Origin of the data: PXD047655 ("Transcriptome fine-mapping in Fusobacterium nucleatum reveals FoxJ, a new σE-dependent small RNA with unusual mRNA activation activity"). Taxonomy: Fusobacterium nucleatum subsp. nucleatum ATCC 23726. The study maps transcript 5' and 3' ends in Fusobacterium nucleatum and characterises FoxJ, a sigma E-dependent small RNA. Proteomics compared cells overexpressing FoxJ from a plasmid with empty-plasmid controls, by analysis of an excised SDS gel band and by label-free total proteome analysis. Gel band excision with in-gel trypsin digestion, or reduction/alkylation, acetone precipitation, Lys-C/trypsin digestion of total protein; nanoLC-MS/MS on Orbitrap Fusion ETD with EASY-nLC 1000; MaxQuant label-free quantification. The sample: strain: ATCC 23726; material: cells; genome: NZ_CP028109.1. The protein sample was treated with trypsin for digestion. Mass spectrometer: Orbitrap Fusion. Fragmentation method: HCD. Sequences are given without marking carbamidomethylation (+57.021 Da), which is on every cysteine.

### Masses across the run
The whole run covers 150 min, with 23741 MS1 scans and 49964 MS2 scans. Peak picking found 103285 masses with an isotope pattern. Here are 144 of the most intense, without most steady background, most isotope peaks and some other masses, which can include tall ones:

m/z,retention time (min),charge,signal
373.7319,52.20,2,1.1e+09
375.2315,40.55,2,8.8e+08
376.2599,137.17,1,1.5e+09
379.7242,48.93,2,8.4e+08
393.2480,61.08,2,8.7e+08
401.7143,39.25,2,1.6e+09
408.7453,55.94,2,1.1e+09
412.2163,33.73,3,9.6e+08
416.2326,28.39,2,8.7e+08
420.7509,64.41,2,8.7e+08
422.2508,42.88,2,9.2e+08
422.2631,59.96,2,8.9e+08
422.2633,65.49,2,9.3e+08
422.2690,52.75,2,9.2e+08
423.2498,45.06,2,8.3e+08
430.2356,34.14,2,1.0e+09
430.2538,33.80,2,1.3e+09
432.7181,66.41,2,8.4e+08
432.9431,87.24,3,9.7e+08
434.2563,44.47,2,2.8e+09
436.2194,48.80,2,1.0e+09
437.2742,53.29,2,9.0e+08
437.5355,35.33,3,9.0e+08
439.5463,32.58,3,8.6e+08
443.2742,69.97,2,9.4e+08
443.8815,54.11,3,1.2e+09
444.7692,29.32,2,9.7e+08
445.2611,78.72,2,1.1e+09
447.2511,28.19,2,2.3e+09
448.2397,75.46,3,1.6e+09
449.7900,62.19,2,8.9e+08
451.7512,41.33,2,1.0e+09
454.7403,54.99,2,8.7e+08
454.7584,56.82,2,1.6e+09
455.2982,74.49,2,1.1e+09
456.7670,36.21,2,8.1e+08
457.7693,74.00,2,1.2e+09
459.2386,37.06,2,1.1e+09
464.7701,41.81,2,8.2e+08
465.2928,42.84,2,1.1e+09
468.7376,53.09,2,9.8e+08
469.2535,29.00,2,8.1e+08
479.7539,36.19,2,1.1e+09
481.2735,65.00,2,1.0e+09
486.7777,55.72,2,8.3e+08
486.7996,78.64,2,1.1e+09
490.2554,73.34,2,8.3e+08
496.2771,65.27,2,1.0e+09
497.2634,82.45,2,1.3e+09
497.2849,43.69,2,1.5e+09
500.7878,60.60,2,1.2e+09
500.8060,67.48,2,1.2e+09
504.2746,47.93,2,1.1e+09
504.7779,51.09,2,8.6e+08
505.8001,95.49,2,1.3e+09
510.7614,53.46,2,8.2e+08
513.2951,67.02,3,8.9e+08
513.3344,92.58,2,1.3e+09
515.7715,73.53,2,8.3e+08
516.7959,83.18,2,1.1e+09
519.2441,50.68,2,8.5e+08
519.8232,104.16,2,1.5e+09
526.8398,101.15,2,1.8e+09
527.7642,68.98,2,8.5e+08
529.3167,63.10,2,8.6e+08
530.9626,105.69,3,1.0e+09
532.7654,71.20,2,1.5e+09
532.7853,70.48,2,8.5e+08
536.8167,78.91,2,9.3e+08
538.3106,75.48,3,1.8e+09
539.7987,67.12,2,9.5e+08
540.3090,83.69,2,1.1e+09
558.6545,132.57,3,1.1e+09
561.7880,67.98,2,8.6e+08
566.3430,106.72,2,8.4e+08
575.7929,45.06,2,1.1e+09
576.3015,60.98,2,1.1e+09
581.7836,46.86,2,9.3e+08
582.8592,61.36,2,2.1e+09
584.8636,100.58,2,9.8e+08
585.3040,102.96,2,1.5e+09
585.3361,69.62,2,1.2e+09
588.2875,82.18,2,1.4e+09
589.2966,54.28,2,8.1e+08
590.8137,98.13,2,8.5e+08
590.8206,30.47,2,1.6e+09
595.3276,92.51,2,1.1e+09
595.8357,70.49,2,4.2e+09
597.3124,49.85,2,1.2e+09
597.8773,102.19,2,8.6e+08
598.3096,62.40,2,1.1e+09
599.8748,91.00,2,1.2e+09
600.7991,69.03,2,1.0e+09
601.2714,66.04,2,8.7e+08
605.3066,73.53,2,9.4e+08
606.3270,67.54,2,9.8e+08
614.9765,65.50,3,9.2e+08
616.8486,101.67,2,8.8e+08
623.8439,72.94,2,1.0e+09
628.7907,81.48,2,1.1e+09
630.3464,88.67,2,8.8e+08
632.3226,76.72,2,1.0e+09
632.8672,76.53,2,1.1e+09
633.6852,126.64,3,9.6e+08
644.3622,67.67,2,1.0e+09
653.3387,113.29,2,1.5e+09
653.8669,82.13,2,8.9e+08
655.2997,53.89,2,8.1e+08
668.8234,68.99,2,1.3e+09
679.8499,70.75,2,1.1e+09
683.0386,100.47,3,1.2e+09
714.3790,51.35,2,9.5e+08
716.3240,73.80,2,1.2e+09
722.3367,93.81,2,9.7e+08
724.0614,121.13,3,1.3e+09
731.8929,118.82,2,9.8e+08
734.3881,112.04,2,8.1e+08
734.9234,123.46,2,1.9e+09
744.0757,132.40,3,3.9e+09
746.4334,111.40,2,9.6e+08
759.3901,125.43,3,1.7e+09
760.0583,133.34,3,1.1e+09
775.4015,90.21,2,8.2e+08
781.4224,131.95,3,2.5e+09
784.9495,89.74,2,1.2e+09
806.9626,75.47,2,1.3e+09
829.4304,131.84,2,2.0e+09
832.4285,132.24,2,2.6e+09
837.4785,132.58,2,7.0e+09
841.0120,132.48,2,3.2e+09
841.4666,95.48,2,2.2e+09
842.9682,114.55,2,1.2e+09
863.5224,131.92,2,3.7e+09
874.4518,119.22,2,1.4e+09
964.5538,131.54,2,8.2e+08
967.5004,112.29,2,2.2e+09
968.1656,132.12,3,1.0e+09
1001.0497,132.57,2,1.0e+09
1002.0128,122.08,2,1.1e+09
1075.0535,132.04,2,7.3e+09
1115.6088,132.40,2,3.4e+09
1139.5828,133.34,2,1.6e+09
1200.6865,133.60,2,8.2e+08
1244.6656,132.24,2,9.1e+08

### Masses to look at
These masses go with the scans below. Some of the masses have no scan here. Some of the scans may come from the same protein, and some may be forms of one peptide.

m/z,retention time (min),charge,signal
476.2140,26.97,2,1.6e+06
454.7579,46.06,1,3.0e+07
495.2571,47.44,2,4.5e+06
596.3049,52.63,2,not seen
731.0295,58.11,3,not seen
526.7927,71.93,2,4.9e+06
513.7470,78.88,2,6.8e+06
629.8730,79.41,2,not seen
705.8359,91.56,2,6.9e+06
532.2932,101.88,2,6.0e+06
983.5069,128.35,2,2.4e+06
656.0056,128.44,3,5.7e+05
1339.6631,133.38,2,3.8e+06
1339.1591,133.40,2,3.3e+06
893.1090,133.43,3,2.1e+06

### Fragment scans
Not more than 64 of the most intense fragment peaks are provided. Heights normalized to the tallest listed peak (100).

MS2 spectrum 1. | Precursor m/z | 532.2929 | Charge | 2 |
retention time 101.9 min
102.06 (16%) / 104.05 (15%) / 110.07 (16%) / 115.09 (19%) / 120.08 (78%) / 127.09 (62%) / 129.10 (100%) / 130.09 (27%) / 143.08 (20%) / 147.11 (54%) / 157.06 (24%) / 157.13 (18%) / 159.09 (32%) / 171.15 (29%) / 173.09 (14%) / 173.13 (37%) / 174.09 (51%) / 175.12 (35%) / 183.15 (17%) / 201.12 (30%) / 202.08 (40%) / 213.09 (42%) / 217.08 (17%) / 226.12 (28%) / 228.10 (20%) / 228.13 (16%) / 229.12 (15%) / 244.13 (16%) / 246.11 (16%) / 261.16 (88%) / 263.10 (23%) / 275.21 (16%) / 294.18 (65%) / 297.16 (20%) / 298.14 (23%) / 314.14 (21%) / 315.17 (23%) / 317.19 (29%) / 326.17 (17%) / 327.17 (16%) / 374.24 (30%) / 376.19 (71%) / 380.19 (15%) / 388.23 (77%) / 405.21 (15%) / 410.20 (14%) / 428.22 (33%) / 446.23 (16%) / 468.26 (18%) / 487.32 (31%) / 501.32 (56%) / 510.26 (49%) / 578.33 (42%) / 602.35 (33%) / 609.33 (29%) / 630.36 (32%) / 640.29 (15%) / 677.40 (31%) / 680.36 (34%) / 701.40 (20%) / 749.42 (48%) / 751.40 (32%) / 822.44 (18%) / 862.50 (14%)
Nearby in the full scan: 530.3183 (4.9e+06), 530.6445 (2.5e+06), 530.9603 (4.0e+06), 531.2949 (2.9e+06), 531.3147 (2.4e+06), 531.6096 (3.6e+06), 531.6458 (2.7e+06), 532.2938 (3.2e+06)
Assigned peaks: 147.11 = y1; 261.16 = y2; 374.24 = y3; 487.32 = y4; 602.35 = y5; 749.42 = y6; 862.50 = y7; 202.08 = b2; 315.17 = b3; 129.10 = y1-H2O; 130.09 = y1-NH3; 244.13 = y2-NH3; 297.16 = b3-H2O; 298.14 = b3-NH3; 174.09 = a2; 376.19 = internal-LFD; 120.08 = imm F
Sequence: NSLFDLINK
Reliability: firm
Probably co-isolated: VVLHEVLTAELAAAR, charge 3, m/z 531.31; its peaks: 175.12 = y1; 317.19 = y3; 388.23 = y4; 501.32 = y5; 578.33 = b5; 630.36 = y6; 677.40 = b6; 701.40 = y7

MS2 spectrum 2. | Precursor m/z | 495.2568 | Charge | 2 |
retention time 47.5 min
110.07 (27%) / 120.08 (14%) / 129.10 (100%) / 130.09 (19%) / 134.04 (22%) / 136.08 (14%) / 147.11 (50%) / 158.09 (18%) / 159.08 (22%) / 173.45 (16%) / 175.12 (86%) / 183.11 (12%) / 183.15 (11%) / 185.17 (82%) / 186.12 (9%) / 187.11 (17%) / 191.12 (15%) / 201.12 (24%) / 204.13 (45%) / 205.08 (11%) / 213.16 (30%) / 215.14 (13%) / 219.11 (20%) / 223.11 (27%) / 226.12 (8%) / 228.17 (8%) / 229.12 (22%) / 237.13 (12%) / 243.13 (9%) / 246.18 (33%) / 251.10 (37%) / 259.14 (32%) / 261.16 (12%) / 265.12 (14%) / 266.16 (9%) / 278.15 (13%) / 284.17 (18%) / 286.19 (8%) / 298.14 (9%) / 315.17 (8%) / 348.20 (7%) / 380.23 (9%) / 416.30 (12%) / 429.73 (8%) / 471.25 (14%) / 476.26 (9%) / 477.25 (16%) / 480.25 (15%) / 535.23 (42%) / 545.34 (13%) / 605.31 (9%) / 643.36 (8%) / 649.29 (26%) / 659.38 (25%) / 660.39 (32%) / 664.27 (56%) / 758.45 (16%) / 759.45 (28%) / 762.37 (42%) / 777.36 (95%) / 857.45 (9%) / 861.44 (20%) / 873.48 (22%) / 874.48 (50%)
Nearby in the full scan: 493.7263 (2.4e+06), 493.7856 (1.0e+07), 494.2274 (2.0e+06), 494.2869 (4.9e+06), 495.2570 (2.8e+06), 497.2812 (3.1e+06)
Assigned peaks: 175.12 = y1; 535.23 = y4; 664.27 = y5; 777.36 = y6; 213.16 = b2; 158.09 = y1-NH3; 185.17 = a2
Sequence: VIIEACER
Reliability: firm
Probably co-isolated: IDVNEIKR, charge 2, m/z 493.79; its peaks: 229.12 = b2; 416.30 = y3; 545.34 = y4; 659.38 = y5; 758.45 = y6; 873.48 = y7

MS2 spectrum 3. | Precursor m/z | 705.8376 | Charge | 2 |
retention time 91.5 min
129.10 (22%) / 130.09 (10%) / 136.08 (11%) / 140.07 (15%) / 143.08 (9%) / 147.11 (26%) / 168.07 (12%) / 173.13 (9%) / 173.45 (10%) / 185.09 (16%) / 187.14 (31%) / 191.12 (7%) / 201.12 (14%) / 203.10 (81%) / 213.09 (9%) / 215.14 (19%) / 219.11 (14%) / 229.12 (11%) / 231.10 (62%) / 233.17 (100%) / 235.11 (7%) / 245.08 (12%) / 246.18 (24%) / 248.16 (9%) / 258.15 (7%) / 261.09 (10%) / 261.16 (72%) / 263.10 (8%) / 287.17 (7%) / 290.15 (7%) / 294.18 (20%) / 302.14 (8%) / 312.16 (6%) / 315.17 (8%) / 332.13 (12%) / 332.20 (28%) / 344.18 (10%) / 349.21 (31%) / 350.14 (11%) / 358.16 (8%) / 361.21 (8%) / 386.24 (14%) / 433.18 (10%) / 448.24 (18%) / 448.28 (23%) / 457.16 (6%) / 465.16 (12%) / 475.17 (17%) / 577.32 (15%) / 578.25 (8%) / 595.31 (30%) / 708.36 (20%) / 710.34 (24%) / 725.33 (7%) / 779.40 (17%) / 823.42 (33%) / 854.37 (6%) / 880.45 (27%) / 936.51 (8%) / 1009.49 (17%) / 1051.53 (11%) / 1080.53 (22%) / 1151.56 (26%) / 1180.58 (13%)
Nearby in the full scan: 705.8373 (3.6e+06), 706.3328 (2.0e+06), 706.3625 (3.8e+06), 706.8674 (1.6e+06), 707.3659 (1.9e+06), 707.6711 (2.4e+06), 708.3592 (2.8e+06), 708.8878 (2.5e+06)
Assigned peaks: 147.11 = y1; 246.18 = y2; 361.21 = y3; 448.24 = y4; 595.31 = y5; 710.34 = y6; 823.42 = y7; 936.51 = y8; 1051.53 = y9; 1180.58 = y10; 231.10 = b2; 475.17 = b4; 129.10 = y1-H2O; 130.09 = y1-NH3; 344.18 = y3-NH3; 213.09 = b2-H2O; 457.16 = b4-H2O; 203.10 = a2; 302.14 = internal-SDV; 332.13 = internal-DFS-H2O; 350.14 = internal-DFS; 358.16 = internal-EDI; 465.16 = internal-DFSD
Sequence: TEEDILDFSDVK
Reliability: firm
Probably co-isolated: LFAAETAMEVTTK, charge 2, m/z 706.36; its peaks: 248.16 = y2; 261.16 = b2; 332.20 = b3; 349.21 = y3; 448.28 = y4; 577.32 = y5; 708.36 = y6; 779.40 = y7; 880.45 = y8; 1009.49 = y9; 1080.53 = y10; 1151.56 = y11

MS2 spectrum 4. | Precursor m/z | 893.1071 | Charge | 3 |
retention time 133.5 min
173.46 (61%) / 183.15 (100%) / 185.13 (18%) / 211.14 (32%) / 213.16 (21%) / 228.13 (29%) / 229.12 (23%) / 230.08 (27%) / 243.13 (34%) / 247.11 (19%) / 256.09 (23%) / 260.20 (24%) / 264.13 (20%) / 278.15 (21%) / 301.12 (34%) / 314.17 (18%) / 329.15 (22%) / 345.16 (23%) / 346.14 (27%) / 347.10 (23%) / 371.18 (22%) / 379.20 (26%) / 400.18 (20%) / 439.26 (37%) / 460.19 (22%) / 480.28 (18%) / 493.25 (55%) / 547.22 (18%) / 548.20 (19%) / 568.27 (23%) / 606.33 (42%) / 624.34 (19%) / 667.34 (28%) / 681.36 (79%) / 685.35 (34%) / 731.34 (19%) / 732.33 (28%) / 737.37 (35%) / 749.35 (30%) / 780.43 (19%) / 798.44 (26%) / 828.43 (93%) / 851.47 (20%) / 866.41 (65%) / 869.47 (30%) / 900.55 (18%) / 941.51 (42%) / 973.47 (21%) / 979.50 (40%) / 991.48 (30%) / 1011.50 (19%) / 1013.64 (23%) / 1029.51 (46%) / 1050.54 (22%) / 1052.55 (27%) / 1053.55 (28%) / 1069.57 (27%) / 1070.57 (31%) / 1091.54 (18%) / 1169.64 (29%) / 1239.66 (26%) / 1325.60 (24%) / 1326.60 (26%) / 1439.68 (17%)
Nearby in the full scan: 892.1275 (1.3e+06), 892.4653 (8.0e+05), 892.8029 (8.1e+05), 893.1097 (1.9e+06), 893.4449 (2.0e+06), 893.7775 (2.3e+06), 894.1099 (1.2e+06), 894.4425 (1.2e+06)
Assigned peaks: 278.15 = y2; 379.20 = y3; 493.25 = y4; 606.33 = y5; 737.37 = y6; 866.41 = y7; 979.50 = y8; 1050.54 = y9; 1325.60 = y11; 685.35 = b8; 798.44 = b9; 869.47 = b10; 1029.51 = b11; 568.27 = b7-H2O; 667.34 = b8-H2O; 780.43 = b9-H2O; 851.47 = b10-H2O; 1011.50 = b11-H2O; 228.13 = internal-GAV; 314.17 = internal-AIE; 345.16 = internal-LAC; 347.10 = internal-DCA; 371.18 = internal-CPI; 439.26 = internal-PIID; 460.19 = internal-IDCA; 1326.60 = y11 13C
Sequence: LGEGTGAVLACPIIDCAIEMINTMK
Reliability: firm

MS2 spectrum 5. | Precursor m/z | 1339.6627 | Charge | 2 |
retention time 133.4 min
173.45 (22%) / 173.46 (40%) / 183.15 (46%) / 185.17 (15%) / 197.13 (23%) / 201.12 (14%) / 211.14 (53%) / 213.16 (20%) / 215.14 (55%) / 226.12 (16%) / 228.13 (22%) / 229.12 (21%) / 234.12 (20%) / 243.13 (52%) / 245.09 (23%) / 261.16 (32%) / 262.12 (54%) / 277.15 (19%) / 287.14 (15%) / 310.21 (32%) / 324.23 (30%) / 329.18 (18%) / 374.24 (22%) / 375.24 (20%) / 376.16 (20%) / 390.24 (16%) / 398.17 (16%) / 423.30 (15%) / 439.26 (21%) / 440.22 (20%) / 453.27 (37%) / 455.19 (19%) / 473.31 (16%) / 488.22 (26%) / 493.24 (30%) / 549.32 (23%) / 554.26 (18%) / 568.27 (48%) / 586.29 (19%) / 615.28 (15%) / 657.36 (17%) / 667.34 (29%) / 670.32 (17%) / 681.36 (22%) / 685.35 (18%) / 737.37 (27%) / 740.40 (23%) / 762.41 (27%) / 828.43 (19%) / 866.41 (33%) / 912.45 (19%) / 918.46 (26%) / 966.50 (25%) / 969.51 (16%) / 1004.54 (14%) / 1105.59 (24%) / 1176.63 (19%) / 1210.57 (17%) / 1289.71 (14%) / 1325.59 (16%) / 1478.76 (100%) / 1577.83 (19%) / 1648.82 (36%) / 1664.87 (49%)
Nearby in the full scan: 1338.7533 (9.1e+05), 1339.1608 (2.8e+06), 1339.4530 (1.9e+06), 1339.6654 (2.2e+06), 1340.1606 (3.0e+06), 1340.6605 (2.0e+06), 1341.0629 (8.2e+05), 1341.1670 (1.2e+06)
Assigned peaks: 493.24 = y4; 737.37 = y6; 866.41 = y7; 1210.57 = y10; 1325.59 = y11; 1648.82 = y14; 586.29 = b7; 685.35 = b8; 440.22 = b5-H2O; 568.27 = b7-H2O; 667.34 = b8-H2O; 657.36 = a8
Sequence: LGEGTGAVLACPIIDCAIEMINTMK via the M+1 peak
Reliability: good

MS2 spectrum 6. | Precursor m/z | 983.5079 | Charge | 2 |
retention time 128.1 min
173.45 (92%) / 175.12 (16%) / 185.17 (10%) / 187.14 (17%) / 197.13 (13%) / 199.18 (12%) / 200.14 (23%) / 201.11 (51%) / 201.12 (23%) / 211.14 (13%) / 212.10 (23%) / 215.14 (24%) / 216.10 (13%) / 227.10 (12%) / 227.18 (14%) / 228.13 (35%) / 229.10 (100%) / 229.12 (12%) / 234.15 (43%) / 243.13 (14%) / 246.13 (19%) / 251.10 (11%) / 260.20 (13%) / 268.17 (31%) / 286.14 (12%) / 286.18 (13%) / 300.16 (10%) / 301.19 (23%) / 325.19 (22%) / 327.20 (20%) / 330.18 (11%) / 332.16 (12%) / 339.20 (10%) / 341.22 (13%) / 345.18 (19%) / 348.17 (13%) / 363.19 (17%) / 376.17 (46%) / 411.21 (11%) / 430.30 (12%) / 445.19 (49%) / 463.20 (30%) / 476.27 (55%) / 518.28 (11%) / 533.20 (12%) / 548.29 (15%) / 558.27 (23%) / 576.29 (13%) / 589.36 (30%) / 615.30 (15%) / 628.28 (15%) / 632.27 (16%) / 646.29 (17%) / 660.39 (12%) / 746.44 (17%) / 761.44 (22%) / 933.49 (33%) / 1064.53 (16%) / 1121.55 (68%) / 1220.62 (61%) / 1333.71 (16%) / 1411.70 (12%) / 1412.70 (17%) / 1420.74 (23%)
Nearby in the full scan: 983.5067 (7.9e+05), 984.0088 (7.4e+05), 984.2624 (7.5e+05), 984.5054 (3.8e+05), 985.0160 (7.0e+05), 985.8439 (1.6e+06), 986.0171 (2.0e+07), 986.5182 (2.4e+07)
Assigned peaks: 234.15 = y2; 363.19 = y3; 476.27 = y4; 589.36 = y5; 660.39 = y6; 761.44 = y7; 933.49 = y9; 1064.53 = y10; 1121.55 = y11; 1220.62 = y12; 1333.71 = y13; 1420.74 = y14; 268.17 = b3; 345.18 = y3-H2O; 615.30 = b6-H2O; 286.18 = internal-TAI; 376.17 = internal-PMF; 463.20 = internal-PMFS; 576.29 = internal-PMFSI
Sequence: GLPMFSIVGMGDTAILESK
Reliability: firm

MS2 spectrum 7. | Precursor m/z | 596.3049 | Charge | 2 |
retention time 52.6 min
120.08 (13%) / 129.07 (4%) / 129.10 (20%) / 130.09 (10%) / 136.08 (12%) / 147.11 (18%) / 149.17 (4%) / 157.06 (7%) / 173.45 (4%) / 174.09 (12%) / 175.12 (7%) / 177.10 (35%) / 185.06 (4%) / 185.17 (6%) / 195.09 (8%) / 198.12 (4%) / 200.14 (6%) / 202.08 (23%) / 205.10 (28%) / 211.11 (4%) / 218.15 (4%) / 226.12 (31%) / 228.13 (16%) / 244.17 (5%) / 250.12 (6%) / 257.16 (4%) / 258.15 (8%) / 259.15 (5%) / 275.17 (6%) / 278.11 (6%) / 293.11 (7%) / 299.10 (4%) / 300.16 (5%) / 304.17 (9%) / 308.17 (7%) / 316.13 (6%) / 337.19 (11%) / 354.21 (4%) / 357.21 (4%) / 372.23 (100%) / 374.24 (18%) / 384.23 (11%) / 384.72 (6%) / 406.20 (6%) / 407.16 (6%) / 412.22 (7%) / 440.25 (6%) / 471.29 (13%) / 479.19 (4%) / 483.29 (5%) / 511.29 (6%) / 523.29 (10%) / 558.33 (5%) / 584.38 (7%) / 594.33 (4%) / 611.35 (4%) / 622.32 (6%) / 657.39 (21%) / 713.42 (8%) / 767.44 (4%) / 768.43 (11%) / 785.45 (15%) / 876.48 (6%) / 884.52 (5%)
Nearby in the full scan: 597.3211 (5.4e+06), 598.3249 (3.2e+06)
Assigned peaks: 147.11 = y1; 275.17 = y2; 372.23 = y3; 471.29 = y4; 584.38 = y5; 713.42 = y6; 357.21 = y6^2+; 876.48 = y7; 202.08 = b2; 316.13 = b3; 479.19 = b4; 129.10 = y1-H2O; 130.09 = y1-NH3; 257.16 = y2-H2O; 258.15 = y2-NH3; 354.21 = y3-H2O; 185.06 = b2-NH3; 299.10 = b3-NH3; 174.09 = a2; 406.20 = internal-YEI; 407.16 = internal-NYE; 136.08 = imm Y
Sequence: NSNYEIVPQK
Reliability: firm

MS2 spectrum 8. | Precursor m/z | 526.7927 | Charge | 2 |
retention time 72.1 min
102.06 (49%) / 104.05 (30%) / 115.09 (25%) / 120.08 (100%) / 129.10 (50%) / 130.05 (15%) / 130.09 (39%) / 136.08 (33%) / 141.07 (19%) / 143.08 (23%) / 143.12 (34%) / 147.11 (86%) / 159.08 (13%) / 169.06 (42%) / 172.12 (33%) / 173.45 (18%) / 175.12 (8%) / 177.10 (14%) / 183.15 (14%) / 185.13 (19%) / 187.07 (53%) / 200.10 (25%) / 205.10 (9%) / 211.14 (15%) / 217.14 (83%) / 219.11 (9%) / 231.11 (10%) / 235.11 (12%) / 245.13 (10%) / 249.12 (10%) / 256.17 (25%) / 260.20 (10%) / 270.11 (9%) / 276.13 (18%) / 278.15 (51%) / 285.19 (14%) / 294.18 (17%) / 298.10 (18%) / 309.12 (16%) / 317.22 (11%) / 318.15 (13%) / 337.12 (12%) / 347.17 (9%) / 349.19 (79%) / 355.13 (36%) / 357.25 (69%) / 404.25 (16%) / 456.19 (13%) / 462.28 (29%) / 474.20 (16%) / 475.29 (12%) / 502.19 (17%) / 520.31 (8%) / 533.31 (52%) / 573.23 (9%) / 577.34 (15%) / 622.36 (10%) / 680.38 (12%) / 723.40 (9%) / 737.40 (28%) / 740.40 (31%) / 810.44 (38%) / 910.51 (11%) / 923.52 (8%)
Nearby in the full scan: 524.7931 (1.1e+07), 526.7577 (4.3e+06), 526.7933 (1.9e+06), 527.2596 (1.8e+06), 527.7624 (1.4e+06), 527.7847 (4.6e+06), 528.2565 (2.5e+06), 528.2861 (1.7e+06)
Assigned peaks: 147.11 = y1; 260.20 = y2; 357.25 = y3; 520.31 = y4; 577.34 = y5; 740.40 = y6; 910.51 = y8; 143.08 = b2; 200.10 = b3; 129.10 = y1-H2O; 130.09 = y1-NH3; 115.09 = a2; 318.15 = internal-GYP; 136.08 = imm Y
Sequence: AAGIYGYPLK
Reliability: firm
Probably co-isolated: MLSTFASGIK, charge 2, m/z 527.78; its peaks: 245.13 = b2; 317.22 = y3; 404.25 = y4; 475.29 = y5; 622.36 = y6; 723.40 = y7; 810.44 = y8; 923.52 = y9

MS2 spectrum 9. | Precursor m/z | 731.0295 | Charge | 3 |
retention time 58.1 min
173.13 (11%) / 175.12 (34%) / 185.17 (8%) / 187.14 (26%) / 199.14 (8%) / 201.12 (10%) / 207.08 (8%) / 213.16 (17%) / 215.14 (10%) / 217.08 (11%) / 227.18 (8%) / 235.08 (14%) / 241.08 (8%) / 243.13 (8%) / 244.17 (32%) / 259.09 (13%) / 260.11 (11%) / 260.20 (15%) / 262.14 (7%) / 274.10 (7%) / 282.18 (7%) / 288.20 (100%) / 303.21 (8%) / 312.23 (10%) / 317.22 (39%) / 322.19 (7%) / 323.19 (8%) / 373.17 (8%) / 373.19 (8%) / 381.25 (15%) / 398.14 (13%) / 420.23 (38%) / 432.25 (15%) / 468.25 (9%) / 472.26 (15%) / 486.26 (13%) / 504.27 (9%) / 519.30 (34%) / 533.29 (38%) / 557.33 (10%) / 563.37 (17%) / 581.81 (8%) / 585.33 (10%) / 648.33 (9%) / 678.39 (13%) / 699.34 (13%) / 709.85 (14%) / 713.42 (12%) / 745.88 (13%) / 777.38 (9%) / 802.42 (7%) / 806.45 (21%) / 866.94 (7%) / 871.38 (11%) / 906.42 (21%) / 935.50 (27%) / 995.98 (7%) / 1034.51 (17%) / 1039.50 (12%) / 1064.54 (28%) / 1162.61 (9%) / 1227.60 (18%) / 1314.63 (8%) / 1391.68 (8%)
Assigned peaks: 175.12 = y1; 288.20 = y2; 648.33 = y6; 777.38 = y7; 906.42 = y8; 1034.51 = y9; 1162.61 = y10; 581.81 = y10^2+; 1391.68 = y12; 745.88 = y13^2+; 802.42 = y14^2+; 866.94 = y15^2+; 995.98 = y17^2+; 1039.50 = y18^2+; 201.12 = b2; 699.34 = b12-NH3^2+; 173.13 = a2; 274.10 = internal-SAD
Sequence: LSEEELVNDKKEESSADIR
Reliability: firm

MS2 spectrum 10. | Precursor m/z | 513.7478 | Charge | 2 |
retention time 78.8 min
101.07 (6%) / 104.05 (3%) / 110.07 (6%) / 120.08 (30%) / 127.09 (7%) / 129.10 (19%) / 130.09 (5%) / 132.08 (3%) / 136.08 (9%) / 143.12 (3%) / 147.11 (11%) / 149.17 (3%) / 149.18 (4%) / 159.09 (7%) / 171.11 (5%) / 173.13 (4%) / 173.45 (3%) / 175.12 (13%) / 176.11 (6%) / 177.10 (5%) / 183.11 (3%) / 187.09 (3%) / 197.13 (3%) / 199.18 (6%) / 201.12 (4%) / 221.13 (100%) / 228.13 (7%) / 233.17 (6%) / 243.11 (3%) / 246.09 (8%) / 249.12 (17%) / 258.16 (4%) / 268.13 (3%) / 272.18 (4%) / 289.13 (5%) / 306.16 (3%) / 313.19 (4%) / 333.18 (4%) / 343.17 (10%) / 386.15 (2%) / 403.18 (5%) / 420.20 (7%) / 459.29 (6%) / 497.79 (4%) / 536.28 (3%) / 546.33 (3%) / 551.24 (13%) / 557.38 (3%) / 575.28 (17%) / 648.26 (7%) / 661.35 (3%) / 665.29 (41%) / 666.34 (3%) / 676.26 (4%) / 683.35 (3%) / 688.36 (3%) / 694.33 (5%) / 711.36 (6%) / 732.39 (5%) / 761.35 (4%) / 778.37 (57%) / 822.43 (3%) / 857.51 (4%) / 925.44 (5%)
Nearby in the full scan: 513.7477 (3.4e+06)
Assigned peaks: 175.12 = y1; 306.16 = y2; 420.20 = y3; 551.24 = y4; 665.29 = y5; 778.37 = y6; 925.44 = y7; 249.12 = b2; 289.13 = y2-NH3; 403.18 = y3-NH3; 648.26 = y5-NH3; 761.35 = y6-NH3; 221.13 = a2; 228.13 = internal-LN; 246.09 = internal-NM; 104.05 = imm M; 120.08 = imm F
Sequence: TFLNMNMR
Reliability: firm
Probably co-isolated: RADGFFKPTSIVADGQTLK, charge 4, m/z 513.53; its peaks: 147.11 = y1; 343.17 = b3; 546.33 = y5; 661.35 = y6; 694.33 = b6; 732.39 = y7; 822.43 = b7

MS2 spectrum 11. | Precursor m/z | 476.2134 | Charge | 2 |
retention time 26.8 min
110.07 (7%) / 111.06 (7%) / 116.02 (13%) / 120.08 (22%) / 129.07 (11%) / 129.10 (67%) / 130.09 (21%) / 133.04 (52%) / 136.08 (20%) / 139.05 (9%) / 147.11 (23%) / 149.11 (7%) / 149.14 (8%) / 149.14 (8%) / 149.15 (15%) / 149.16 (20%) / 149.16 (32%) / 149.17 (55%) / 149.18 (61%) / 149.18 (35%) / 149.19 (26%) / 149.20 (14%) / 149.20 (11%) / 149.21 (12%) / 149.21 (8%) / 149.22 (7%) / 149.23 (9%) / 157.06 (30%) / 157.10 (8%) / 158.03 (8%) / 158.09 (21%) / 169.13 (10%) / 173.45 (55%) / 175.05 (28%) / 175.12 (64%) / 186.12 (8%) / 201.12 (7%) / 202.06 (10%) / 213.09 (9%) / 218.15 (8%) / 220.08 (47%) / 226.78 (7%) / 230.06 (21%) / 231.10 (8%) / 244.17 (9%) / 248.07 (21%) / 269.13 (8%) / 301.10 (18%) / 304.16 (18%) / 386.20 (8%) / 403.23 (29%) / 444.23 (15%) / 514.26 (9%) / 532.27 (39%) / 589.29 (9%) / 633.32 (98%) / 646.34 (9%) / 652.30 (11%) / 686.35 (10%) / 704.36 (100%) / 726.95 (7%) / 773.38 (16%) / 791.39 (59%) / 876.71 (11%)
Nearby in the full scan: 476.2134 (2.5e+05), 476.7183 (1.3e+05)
Assigned peaks: 175.12 = y1; 304.16 = y2; 403.23 = y3; 532.27 = y4; 633.32 = y5; 704.36 = y6; 791.39 = y7; 248.07 = b2; 158.09 = y1-NH3; 386.20 = y3-NH3; 514.26 = y4-H2O; 686.35 = y6-H2O; 773.38 = y7-H2O; 230.06 = b2-H2O; 301.10 = b3-H2O; 133.04 = a1; 220.08 = a2; 213.09 = internal-TE-H2O; 231.10 = internal-TE
Sequence: CSATEVER
Reliability: firm

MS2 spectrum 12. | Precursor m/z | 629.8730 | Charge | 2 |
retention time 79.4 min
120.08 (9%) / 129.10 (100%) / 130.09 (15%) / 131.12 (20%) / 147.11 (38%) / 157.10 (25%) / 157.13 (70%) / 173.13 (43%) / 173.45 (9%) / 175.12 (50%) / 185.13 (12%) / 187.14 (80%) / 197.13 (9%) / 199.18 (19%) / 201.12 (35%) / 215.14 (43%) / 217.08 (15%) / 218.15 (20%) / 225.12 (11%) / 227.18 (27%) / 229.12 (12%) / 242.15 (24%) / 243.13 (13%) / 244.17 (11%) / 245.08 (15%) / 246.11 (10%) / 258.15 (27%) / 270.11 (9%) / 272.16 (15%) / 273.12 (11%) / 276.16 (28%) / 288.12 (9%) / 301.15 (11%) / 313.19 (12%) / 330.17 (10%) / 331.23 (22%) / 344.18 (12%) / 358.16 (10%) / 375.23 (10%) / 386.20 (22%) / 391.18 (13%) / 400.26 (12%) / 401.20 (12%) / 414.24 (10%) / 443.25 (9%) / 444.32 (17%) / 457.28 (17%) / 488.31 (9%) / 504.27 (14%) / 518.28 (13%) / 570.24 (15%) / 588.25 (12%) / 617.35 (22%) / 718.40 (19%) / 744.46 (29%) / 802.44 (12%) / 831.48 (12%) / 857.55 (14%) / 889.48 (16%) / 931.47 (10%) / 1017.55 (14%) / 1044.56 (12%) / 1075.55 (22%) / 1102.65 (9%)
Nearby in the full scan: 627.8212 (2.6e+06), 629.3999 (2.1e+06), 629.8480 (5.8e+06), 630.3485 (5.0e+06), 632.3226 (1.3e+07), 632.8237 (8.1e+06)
Assigned peaks: 147.11 = y1; 218.15 = y2; 331.23 = y3; 444.32 = y4; 744.46 = y7; 857.55 = y8; 1102.65 = y11; 157.10 = b2; 301.15 = b4; 130.09 = y1-NH3; 201.12 = y2-NH3; 129.10 = a2; 246.11 = internal-SGT; 272.16 = internal-GTI; 386.20 = internal-GTIN; 414.24 = internal-INSV
Sequence: GVSGTINSVILAK
Reliability: firm
Probably co-isolated: IQASEILLDEK, charge 2, m/z 629.85; its peaks: 242.15 = b2; 276.16 = y2; 313.19 = b3; 391.18 = y3; 504.27 = y4; 617.35 = y5; 1017.55 = y9

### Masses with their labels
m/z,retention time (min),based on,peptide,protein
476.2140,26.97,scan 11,CSATEVER,comM
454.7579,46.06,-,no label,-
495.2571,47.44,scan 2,VIIEACER,cobT
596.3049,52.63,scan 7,NSNYEIVPQK,comM
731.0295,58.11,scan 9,LSEEELVNDKKEESSADIR,comM
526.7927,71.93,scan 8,AAGIYGYPLK,a variant or close relative of cobT
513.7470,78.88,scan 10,TFLNMNMR,cobT
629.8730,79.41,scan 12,GVSGTINSVILAK,comM
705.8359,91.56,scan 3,TEEDILDFSDVK,comM
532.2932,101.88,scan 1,NSLFDLINK,a variant or close relative of cobT
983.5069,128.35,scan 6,GLPMFSIVGMGDTAILESK,comM
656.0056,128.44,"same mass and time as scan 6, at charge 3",GLPMFSIVGMGDTAILESK,comM
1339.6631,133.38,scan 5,LGEGTGAVLACPIIDCAIEMINTMK via the M+1 peak,cobT
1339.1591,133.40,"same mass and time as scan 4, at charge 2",LGEGTGAVLACPIIDCAIEMINTMK,cobT
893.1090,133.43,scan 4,LGEGTGAVLACPIIDCAIEMINTMK,cobT

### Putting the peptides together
- Scans 1, 2, 4, 5, 8 and 10: 5 peptides of Nicotinate-nucleotide--dimethylbenzimidazole phosphoribosyltransferase (cobT, Q8RF14) or of its close relatives.
- Scans 3, 6, 7, 9, 11 and 12: 6 peptides of Mg chelatase-like protein (comM, D5RF98). These scans cover residues 27-45, 54-63, 119-131, 185-196, 362-369 and 391-409 of its 499 residues.